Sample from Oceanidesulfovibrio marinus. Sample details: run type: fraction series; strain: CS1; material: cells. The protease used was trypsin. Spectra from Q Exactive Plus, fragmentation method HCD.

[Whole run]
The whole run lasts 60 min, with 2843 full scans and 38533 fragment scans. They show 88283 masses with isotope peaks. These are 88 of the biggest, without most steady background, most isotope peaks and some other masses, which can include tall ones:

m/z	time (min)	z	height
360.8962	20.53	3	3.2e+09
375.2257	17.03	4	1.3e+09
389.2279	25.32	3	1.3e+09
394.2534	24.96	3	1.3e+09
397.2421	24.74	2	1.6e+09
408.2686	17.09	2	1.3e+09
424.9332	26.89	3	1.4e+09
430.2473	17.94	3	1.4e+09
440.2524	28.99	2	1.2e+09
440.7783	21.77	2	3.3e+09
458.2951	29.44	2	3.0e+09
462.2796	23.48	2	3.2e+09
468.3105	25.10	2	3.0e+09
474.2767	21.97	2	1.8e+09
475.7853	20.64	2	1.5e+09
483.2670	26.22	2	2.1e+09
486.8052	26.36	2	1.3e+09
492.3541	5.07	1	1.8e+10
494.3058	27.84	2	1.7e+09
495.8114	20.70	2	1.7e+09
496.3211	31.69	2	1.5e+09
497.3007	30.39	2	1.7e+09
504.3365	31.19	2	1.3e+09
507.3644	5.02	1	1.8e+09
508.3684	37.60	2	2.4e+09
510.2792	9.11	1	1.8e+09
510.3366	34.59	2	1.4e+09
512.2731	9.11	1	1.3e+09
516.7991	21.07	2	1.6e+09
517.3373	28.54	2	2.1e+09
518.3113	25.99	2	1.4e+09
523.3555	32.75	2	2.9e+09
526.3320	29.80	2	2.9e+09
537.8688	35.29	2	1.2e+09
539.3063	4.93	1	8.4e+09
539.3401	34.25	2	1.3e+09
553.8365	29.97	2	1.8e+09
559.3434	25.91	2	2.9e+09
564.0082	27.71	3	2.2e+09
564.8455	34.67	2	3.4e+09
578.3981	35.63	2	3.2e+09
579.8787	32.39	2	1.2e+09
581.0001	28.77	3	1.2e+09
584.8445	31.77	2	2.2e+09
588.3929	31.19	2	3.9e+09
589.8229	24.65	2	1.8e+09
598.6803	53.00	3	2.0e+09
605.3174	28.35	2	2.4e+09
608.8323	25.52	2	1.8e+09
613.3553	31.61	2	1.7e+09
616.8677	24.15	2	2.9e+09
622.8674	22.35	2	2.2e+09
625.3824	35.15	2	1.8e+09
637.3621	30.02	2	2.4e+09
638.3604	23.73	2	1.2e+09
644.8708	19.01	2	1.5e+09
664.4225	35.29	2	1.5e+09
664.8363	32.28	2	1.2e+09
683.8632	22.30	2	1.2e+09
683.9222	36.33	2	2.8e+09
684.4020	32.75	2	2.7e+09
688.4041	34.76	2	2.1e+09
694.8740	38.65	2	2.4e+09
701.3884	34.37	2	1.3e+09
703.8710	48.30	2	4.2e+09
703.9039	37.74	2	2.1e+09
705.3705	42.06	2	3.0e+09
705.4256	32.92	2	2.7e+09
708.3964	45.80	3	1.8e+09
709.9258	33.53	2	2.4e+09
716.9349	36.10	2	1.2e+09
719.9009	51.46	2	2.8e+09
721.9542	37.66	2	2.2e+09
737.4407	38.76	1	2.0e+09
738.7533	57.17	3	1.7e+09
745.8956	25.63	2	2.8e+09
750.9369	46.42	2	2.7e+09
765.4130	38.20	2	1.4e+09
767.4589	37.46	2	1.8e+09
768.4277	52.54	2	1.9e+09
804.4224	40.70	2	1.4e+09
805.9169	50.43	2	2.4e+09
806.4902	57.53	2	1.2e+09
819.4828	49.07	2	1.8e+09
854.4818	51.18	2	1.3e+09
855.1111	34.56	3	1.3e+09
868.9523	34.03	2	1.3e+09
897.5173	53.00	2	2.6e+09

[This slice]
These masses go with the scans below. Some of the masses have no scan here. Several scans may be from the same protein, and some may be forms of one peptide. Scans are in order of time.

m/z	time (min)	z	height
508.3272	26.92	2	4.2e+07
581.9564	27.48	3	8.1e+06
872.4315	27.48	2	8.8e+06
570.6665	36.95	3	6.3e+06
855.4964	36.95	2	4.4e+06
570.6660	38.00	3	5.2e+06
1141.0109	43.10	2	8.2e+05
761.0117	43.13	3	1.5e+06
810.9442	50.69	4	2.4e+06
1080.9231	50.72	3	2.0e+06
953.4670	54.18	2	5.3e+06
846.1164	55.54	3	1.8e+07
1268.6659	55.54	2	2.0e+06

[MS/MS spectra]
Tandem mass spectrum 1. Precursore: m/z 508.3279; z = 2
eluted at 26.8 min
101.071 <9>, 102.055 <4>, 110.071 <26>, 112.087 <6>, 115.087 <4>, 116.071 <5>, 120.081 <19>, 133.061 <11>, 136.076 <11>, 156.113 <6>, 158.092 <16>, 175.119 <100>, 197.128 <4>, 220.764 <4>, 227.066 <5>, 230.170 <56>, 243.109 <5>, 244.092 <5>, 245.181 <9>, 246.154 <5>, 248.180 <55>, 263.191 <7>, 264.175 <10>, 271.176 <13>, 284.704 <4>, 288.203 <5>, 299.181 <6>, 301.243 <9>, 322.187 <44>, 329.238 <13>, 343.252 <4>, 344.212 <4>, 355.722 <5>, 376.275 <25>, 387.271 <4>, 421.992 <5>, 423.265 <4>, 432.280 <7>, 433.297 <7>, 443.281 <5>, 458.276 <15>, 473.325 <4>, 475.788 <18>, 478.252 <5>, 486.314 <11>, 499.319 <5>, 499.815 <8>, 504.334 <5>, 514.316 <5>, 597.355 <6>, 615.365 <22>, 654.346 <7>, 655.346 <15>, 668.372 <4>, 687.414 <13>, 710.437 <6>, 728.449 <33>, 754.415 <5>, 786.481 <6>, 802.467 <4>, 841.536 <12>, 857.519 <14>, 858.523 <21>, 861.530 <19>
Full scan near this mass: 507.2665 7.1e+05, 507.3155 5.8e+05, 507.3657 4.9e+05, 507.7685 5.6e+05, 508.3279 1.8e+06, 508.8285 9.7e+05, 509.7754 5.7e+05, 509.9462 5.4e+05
Peptide call: [+229.1629]-VNATLIR
ID confidence: 0.99
Not ruled out: -
Source protein: Phosphoenolpyruvate synthase (DQK91_06945, A0A6P1ZK04)
Peak identities: R-NH3 immonium at 112.087, y1-NH3 at 158.092, y1 at 175.119, tag ion at 230.170, y2-NH3 at 271.176, y2 at 288.203, a1 at 301.243, b1 at 329.238, y6++ at 344.212, b2 at 443.281, precursor-H2O++ at 499.319, precursor-NH3++ at 499.815, b3 at 514.316, b4-H2O at 597.355, b4 at 615.365, y6 at 687.414, b5-H2O at 710.437, b5 at 728.449, b6 at 841.536

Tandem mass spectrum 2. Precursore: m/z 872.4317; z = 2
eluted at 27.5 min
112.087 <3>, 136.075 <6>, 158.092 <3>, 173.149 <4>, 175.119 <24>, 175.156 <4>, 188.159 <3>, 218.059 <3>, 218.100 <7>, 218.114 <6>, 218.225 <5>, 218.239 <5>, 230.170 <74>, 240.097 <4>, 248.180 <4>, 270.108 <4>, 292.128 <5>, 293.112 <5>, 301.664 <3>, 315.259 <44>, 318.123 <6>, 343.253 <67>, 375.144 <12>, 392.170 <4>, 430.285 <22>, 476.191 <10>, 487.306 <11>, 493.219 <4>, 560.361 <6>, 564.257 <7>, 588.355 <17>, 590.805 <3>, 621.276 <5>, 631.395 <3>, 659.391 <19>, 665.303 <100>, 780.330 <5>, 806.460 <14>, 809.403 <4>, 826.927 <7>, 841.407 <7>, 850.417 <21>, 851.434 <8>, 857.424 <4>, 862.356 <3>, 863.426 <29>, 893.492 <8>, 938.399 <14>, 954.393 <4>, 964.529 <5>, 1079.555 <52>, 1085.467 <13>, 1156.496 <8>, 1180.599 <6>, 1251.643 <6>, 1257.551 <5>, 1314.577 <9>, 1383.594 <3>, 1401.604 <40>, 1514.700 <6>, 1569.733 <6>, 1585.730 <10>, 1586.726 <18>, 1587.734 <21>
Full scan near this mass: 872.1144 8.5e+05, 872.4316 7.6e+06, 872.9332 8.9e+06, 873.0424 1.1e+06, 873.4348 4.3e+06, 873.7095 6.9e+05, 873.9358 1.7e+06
Peptide call: [+229.1629]-ISGTAFSADTATGC[+57.0215]R
ID confidence: 0.99
Not ruled out: -
Source protein: Phosphoenolpyruvate synthase (DQK91_06945, A0A6P1ZK04)
Peak identities: R-NH3 immonium at 112.087, y1-NH3 at 158.092, y1 at 175.119, int(GC[+57.0215]) at 218.059, tag ion at 230.170, a1 at 315.259, y2-NH3 at 318.123, b1 at 343.253, y3-NH3 at 375.144, y3 at 392.170, b2 at 430.285, y4-NH3 at 476.191, b3 at 487.306, y4 at 493.219, a4 at 560.361, y5 at 564.257, b4 at 588.355, a5 at 631.395, b5 at 659.391, y6 at 665.303, y7 at 780.330, b6 at 806.460, precursor-H2O++ at 863.426, b7 at 893.492, y9 at 938.399, b8 at 964.529, b9 at 1079.555, y10 at 1085.467, y11 at 1156.496, b10 at 1180.599, b11 at 1251.643, y12 at 1257.551, y13 at 1314.577, y14-H2O at 1383.594, y14 at 1401.604, b14 at 1569.733

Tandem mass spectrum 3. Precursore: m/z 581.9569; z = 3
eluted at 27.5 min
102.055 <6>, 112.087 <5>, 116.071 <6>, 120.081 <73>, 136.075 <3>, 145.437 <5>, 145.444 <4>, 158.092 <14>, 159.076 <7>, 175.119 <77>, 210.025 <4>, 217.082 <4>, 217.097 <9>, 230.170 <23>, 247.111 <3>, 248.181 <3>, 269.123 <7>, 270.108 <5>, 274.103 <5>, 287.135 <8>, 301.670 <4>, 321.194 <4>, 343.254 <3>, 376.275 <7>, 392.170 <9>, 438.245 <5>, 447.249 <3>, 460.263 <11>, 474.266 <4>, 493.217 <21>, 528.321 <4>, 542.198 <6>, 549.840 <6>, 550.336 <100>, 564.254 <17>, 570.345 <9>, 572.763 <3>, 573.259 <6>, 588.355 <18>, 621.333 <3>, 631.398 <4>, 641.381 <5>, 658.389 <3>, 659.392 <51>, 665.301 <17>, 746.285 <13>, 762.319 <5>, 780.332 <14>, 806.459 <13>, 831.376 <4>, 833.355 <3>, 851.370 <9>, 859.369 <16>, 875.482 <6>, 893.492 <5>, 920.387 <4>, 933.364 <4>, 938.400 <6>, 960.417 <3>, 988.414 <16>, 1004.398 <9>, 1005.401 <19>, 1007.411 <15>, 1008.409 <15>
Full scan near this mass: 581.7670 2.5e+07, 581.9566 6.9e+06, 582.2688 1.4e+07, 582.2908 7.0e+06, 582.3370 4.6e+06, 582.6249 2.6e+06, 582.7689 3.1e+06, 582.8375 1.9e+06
The same neutral mass as scan 2, at another charge and at about the same time. Recurring here: scan 2's b7, y1, y3, y4, y5, y6, y7 and y9.
Peptide call: [+229.1629]-ISGTAFSADTATGC[+57.0215]R
ID confidence: 0.99
Not ruled out: -
Source protein: Phosphoenolpyruvate synthase (DQK91_06945, A0A6P1ZK04)
Peak identities: R-NH3 immonium at 112.087, F immonium at 120.081, y1-NH3 at 158.092, int(GT) at 159.076, y1 at 175.119, int(DT) at 217.082, tag ion at 230.170, y4++ at 247.111, int(SAD) at 274.103, b1 at 343.254, y3 at 392.170, y4 at 493.217, y5 at 564.254, b4-H2O at 570.345, b4 at 588.355, a5 at 631.398, b5-H2O at 641.381, b5 at 659.392, y6 at 665.301, y7-H2O at 762.319, y7 at 780.332, b6 at 806.459, y8-H2O at 833.355, y8 at 851.370, b7-H2O at 875.482, b7 at 893.492, y9-H2O at 920.387, y9 at 938.400

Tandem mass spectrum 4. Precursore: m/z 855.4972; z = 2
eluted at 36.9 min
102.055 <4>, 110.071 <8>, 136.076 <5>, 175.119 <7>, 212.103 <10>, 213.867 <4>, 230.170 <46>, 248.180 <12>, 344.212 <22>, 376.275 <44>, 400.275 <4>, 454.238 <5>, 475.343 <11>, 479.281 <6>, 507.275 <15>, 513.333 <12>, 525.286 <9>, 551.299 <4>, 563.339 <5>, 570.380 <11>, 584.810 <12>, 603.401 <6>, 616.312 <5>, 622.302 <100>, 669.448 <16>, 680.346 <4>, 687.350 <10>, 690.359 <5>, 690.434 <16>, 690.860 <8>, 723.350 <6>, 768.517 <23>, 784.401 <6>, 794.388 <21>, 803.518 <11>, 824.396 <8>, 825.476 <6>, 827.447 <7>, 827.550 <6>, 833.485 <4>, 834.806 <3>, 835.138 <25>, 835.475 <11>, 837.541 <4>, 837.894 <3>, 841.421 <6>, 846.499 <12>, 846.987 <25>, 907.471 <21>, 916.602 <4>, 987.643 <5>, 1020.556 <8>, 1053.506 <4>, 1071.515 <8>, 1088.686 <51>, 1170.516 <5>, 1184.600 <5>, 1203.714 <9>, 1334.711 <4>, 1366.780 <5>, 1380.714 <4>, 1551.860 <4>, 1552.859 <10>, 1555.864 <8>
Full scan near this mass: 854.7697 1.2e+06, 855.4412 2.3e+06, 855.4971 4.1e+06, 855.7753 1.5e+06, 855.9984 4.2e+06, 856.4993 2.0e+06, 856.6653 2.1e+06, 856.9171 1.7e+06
Peptide call: [+229.1629]-NYN[+0.9840]TAIISQVK[+229.1629]
ID confidence: 0.99
Not ruled out: -
Source protein: Phosphoenolpyruvate synthase (DQK91_06945, A0A6P1ZK04)
Peak identities: Y immonium at 136.076, tag ion at 230.170, b1 at 344.212, y1 at 376.275, y2 at 475.343, a2 at 479.281, b2 at 507.275, y3 at 603.401, b3 at 622.302, y4 at 690.434, b4 at 723.350, b5 at 794.388, y5 at 803.518, precursor-NH3++ at 846.987, b6 at 907.471, y6 at 916.602, y7 at 987.643, b7 at 1020.556, y8 at 1088.686, y9 at 1203.714, b10 at 1334.711, y10 at 1366.780

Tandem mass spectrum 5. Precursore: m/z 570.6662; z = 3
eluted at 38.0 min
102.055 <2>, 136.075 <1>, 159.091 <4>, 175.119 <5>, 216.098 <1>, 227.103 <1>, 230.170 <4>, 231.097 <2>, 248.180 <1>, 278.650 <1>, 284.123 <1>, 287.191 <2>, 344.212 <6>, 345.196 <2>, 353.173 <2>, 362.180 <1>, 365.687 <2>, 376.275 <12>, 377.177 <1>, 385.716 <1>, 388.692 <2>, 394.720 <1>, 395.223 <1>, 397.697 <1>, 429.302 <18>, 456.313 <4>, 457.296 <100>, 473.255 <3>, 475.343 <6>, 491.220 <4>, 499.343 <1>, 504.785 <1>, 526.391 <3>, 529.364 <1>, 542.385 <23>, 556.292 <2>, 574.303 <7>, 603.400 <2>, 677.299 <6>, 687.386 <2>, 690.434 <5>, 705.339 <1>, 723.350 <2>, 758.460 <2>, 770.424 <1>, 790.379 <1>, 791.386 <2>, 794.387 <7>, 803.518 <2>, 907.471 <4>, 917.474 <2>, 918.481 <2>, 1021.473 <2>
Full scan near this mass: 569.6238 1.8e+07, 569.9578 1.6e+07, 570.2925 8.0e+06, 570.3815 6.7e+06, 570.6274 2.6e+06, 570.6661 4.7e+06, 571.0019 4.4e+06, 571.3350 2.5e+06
The same neutral mass as scan 4, in a different charge state. Recurring here: that scan's b4, b5, b6, y1, y2, y3, y4 and y5.
Peptide call: [+229.1629]-NYN[+0.9840]TAIISQVK[+229.1629]
ID confidence: 0.65
Not ruled out: [+229.1629]-N[+0.9840]YNTAIISQVK[+229.1629] (prob. 0.30)
The site of the modification is ambiguous.
Source protein: Phosphoenolpyruvate synthase (DQK91_06945, A0A6P1ZK04)
Peak identities (first sequence): Y immonium at 136.075, tag ion at 230.170, b1 at 344.212, y1 at 376.275, y2 at 475.343, y3 at 603.400, y4 at 690.434, b4-H2O at 705.339, b4 at 723.350, b5 at 794.387, y5 at 803.518, b6 at 907.471

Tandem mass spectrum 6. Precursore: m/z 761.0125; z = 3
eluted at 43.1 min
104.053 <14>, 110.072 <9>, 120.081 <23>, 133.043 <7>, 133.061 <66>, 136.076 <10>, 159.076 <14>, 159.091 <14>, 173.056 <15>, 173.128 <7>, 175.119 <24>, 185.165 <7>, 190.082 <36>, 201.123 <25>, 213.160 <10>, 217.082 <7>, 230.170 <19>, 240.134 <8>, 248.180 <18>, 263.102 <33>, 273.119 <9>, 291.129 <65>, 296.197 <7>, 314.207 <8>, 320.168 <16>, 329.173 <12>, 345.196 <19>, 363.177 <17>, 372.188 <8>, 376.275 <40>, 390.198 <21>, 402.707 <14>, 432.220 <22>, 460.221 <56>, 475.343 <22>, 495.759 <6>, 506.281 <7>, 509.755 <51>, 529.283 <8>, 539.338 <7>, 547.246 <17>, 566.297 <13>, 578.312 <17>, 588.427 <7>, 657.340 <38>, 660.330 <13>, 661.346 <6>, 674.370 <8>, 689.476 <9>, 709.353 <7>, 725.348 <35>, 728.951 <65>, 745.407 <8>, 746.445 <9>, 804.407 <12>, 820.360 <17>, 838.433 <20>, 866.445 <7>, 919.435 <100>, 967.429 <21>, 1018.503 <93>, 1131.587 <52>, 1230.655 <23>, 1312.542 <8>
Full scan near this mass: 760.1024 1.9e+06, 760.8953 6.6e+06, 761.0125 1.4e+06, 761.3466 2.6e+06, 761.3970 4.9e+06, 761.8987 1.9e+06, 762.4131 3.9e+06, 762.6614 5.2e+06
Peptide call: [+229.1629]-AYGGM[+15.9949]IMDTEFC[+57.0215]IDAADR
ID confidence: 0.99
Not ruled out: -
Source protein: Phosphoenolpyruvate synthase (DQK91_06945, A0A6P1ZK04)
Peak identities: M immonium at 104.053, F immonium at 120.081, C(cam) immonium at 133.043, Y immonium at 136.076, y1 at 175.119, tag ion at 230.170, y2-NH3 at 273.119, y4 at 432.220, y5 at 547.246, b4 at 578.312, y6 at 660.330, b5-CH4SO at 661.346, b5 at 725.348, y7 at 820.360, b6 at 838.433, y8 at 967.429, y11 at 1312.542

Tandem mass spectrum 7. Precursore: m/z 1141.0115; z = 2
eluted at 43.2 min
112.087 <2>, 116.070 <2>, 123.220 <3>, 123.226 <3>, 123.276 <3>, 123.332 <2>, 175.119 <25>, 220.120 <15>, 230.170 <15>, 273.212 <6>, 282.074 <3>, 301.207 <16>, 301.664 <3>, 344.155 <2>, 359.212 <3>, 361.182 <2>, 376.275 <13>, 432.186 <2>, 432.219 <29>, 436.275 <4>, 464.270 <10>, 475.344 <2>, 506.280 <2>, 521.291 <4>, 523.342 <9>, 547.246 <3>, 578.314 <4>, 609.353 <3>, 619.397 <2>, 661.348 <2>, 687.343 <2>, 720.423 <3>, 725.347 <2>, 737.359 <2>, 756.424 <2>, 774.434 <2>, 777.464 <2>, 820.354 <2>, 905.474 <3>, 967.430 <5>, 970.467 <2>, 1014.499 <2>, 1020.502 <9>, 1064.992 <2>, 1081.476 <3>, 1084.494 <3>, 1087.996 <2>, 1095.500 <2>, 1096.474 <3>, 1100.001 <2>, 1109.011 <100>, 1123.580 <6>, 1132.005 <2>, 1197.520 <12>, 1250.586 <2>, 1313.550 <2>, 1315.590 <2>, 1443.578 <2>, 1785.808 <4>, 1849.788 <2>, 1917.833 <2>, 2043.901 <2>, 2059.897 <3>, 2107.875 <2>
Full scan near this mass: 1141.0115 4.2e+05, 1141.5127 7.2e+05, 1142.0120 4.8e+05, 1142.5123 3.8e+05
Same neutral mass as scan 6, at another charge and at about the same time. The peaks in common include scan 6's b4, b5, y1, y4, y5, y7 and y8.
Peptide call: [+229.1629]-AYGGM[+15.9949]IMDTEFC[+57.0215]IDAADR
ID confidence: 0.99
Not ruled out: -
Source protein: Phosphoenolpyruvate synthase (DQK91_06945, A0A6P1ZK04)
Peak identities: R-NH3 immonium at 112.087, y1 at 175.119, tag ion at 230.170, a1 at 273.212, b1 at 301.207, y3-NH3 at 344.155, y3 at 361.182, y4 at 432.219, a2 at 436.275, b2 at 464.270, b3 at 521.291, y5 at 547.246, b4 at 578.314, b5-CH4SO at 661.348, b5 at 725.347, b6-CH4SO at 774.434, y7 at 820.354, b7-CH4SO at 905.474, y8 at 967.430, b8-CH4SO at 1020.502, b8 at 1084.494, y9 at 1096.474, precursor-CH4SO++ at 1109.011, precursor-H2O++ at 1132.005, y10 at 1197.520, b10-CH4SO at 1250.586, y12 at 1443.578, b14-CH4SO at 1785.808, b14 at 1849.788

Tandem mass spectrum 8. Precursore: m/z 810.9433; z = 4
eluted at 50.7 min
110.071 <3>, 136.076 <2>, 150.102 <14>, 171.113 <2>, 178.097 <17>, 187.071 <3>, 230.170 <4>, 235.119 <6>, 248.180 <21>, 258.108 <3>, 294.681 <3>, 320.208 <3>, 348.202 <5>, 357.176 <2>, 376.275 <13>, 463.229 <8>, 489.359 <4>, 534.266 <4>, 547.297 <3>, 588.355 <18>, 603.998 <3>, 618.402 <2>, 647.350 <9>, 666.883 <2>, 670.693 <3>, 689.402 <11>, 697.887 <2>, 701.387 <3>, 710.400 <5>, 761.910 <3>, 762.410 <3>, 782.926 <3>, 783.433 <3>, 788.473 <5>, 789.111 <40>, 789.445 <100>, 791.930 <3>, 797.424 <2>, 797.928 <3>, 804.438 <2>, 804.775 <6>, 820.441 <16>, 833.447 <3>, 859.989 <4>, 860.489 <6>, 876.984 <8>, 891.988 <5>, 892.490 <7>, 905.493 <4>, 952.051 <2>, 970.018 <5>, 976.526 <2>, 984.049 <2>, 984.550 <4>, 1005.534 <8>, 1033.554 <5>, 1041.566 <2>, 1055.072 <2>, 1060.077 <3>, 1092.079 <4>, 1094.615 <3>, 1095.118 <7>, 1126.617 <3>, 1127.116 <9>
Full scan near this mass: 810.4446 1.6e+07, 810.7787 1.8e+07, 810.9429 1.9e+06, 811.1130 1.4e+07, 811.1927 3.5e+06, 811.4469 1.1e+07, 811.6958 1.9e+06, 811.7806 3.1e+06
Peptide call: [+229.1629]-K[+229.1629]ELVSMDASYGLGEAVVGGMVTPDK[+229.1629]
ID confidence: 0.99
Not ruled out: -
Source protein: Phosphoenolpyruvate synthase (DQK91_06945, A0A6P1ZK04)
Peak identities: Y immonium at 136.076, tag ion at 230.170, int(GEA) at 258.108, y3++ at 294.681, int(GLGE) at 357.176, y1 at 376.275, y3 at 588.355, b8++ at 666.883, y4 at 689.402, b9-H2O++ at 701.387, b9++ at 710.400, b10-H2O++ at 782.926, b10-H2O++ isotope at 783.433, y5 at 788.473, b10++ at 791.930, b11++ at 820.441, b12++ at 876.984, b13++ at 905.493, b14++ at 970.018, y7 at 976.526, b15++ at 1005.534, y8 at 1033.554, b16++ at 1055.072

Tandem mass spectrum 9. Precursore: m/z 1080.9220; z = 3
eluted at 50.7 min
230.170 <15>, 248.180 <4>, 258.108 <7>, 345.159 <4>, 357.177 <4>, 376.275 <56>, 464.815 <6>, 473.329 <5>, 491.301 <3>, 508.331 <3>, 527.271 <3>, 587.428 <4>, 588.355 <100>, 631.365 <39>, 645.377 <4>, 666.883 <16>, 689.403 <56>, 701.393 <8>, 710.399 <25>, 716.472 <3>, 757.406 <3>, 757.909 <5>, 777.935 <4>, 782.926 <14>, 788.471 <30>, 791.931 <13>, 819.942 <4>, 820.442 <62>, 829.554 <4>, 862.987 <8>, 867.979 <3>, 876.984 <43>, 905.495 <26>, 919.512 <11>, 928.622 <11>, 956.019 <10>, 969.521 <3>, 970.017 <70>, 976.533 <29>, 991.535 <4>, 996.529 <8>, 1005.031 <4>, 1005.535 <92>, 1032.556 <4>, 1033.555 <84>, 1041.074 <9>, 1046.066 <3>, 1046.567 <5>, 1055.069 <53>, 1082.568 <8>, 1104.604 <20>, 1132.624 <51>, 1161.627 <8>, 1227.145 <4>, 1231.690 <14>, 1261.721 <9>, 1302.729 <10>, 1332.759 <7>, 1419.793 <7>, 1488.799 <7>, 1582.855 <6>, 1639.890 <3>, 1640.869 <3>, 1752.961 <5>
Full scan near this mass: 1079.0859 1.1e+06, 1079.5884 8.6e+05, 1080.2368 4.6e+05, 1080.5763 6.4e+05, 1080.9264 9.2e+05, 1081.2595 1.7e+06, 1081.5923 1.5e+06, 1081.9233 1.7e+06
The same neutral mass as scan 8, at another charge and at about the same time. Recurring here: that scan's b15++, b16++, y1, y3, y4, y5, y7 and y8.
Peptide call: [+229.1629]-K[+229.1629]ELVSMDASYGLGEAVVGGMVTPDK[+229.1629]
ID confidence: 0.99
Not ruled out: -
Source protein: Phosphoenolpyruvate synthase (DQK91_06945, A0A6P1ZK04)
Peak identities: tag ion at 230.170, int(GEA) at 258.108, int(VGGM) at 345.159, int(GLGE) at 357.177, y1 at 376.275, b4++ at 464.815, y2 at 491.301, b5++ at 508.331, b1 at 587.428, y3 at 588.355, b7++ at 631.365, b8++ at 666.883, y4 at 689.403, b9-H2O++ at 701.393, b9++ at 710.399, b2 at 716.472, b10-H2O++ at 782.926, y5 at 788.471, b10++ at 791.931, b11++ at 820.442, b3 at 829.554, b12-H2O++ at 867.979, b12++ at 876.984, b13++ at 905.495, y6 at 919.512, b4 at 928.622, b14++ at 970.017, y7 at 976.533, b15-H2O++ at 996.529, b15++ at 1005.535, y8 at 1033.555, b16-H2O++ at 1046.066, b16-H2O++ isotope at 1046.567, b16++ at 1055.069, b17++ at 1104.604, y9 at 1132.624, b19++ at 1161.627, b20++ at 1227.145, y10 at 1231.690, b7 at 1261.721, y11 at 1302.729, b8 at 1332.759, b9 at 1419.793, y13 at 1488.799, b10 at 1582.855, b11 at 1639.890, b12 at 1752.961

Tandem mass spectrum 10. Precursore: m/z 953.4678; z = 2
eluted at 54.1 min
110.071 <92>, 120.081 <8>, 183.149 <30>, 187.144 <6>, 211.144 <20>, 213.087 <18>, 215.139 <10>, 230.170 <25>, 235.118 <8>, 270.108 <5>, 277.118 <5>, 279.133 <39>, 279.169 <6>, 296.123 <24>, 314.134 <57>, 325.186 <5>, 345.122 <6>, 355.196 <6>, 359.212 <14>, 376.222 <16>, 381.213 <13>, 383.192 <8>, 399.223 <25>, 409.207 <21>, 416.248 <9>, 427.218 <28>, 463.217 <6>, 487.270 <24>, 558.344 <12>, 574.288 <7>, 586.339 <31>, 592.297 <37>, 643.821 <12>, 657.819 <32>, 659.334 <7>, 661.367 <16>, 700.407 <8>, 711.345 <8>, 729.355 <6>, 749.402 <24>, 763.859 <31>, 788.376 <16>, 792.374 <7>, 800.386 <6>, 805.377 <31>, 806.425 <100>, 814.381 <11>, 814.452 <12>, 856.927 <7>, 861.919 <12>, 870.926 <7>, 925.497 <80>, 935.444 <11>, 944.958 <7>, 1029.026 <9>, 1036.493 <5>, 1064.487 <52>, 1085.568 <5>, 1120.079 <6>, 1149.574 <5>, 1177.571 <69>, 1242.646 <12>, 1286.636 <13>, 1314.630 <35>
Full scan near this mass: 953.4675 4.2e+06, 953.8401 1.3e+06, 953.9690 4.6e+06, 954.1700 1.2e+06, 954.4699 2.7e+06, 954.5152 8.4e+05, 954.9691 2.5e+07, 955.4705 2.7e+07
Peptide call: [+229.1629]-WNEEFELHPDTIF
ID confidence: 0.99
Not ruled out: -
Source protein: Phosphoenolpyruvate synthase (DQK91_06945, A0A6P1ZK04)
Peak identities: H immonium at 110.071, F immonium at 120.081, tag ion at 230.170, y2 at 279.169, int(PDT-H2O) at 296.123, int(PDT) at 314.134, b1 at 416.248, int(PDTI) at 427.218, y5-H2O at 574.288, y5 at 592.297, b8++ at 657.819, b3 at 659.334, y6-H2O at 711.345, y6 at 729.355, b10++ at 763.859, b4 at 788.376, b11-H2O++ at 805.377, b11++ at 814.381, b12-H2O++ at 861.919, b12++ at 870.926, b5 at 935.444, precursor-NH3++ at 944.958, a6 at 1036.493, b6 at 1064.487, a7 at 1149.574, b7 at 1177.571, a8 at 1286.636, b8 at 1314.630

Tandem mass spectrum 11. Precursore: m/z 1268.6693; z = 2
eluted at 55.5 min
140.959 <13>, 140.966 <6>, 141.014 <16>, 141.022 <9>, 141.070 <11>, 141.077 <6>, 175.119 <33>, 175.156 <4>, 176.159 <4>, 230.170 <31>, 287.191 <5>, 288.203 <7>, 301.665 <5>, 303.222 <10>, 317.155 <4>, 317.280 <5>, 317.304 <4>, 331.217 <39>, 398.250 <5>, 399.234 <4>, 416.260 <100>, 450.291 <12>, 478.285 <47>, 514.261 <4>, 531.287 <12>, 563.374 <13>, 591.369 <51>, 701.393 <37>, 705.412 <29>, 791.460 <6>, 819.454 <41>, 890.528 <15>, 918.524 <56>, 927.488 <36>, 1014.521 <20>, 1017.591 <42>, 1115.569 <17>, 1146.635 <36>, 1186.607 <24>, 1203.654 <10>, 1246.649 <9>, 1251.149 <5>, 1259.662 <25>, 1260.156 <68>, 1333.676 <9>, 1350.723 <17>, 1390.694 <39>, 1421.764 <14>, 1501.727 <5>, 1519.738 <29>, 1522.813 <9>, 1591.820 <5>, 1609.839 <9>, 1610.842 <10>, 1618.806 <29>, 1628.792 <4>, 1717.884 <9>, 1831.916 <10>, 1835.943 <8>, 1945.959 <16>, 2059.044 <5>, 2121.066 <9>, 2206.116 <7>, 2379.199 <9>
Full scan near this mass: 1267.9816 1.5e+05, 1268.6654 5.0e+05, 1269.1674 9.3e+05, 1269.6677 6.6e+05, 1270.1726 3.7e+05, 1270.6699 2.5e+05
Peptide call: [+229.1629]-TFINNVVEGFATSPEGIDQLR
ID confidence: 0.99
Not ruled out: -
Source protein: Phosphoenolpyruvate synthase (DQK91_06945, A0A6P1ZK04)
Peak identities: y1 at 175.119, tag ion at 230.170, y2 at 288.203, a1 at 303.222, b1 at 331.217, y3-H2O at 398.250, y3-NH3 at 399.234, y3 at 416.260, a2 at 450.291, b2 at 478.285, y4-NH3 at 514.261, y4 at 531.287, a3 at 563.374, b3 at 591.369, y6 at 701.393, b4 at 705.412, a5 at 791.460, b5 at 819.454, a6 at 890.528, b6 at 918.524, y8 at 927.488, y9 at 1014.521, b7 at 1017.591, y10 at 1115.569, b8 at 1146.635, y11 at 1186.607, b9 at 1203.654, precursor-H2O++ at 1259.662, precursor-NH3++ at 1260.156, y12 at 1333.676, b10 at 1350.723, y13 at 1390.694, b11 at 1421.764, y14-H2O at 1501.727, y14 at 1519.738, b12 at 1522.813, b13-H2O at 1591.820, b13 at 1609.839, b13 isotope at 1610.842, y15 at 1618.806, y16 at 1717.884, y17 at 1831.916, b15 at 1835.943, y18 at 1945.959, y19 at 2059.044, b18 at 2121.066, y20 at 2206.116

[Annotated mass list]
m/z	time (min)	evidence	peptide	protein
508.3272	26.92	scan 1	[+229.1629]-VNATLIR	Phosphoenolpyruvate synthase (A0A6P1ZK04)
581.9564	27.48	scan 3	[+229.1629]-ISGTAFSADTATGC[+57.0215]R	Phosphoenolpyruvate synthase (A0A6P1ZK04)
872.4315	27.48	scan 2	[+229.1629]-ISGTAFSADTATGC[+57.0215]R	Phosphoenolpyruvate synthase (A0A6P1ZK04)
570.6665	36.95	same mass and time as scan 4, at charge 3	[+229.1629]-NYN[+0.9840]TAIISQVK[+229.1629]	Phosphoenolpyruvate synthase (A0A6P1ZK04)
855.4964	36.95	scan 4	[+229.1629]-NYN[+0.9840]TAIISQVK[+229.1629]	Phosphoenolpyruvate synthase (A0A6P1ZK04)
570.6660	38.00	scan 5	[+229.1629]-NYN[+0.9840]TAIISQVK[+229.1629] (site uncertain)	Phosphoenolpyruvate synthase (A0A6P1ZK04)
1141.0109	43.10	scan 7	[+229.1629]-AYGGM[+15.9949]IMDTEFC[+57.0215]IDAADR	Phosphoenolpyruvate synthase (A0A6P1ZK04)
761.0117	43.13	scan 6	[+229.1629]-AYGGM[+15.9949]IMDTEFC[+57.0215]IDAADR	Phosphoenolpyruvate synthase (A0A6P1ZK04)
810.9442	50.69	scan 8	[+229.1629]-K[+229.1629]ELVSMDASYGLGEAVVGGMVTPDK[+229.1629]	Phosphoenolpyruvate synthase (A0A6P1ZK04)
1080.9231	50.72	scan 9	[+229.1629]-K[+229.1629]ELVSMDASYGLGEAVVGGMVTPDK[+229.1629]	Phosphoenolpyruvate synthase (A0A6P1ZK04)
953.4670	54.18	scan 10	[+229.1629]-WNEEFELHPDTIF	Phosphoenolpyruvate synthase (A0A6P1ZK04)
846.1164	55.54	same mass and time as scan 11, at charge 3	[+229.1629]-TFINNVVEGFATSPEGIDQLR	Phosphoenolpyruvate synthase (A0A6P1ZK04)
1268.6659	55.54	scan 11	[+229.1629]-TFINNVVEGFATSPEGIDQLR	Phosphoenolpyruvate synthase (A0A6P1ZK04)

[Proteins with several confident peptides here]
- Scans 1, 2, 3, 4, 5, 6, 7, 8, 9, 10 and 11: 7 peptides of Phosphoenolpyruvate synthase (DQK91_06945, A0A6P1ZK04). These scans cover residues 57-67, 91-97, 150-170, 309-323, 328-352, 417-434 and 446-458 of its 1201 residues.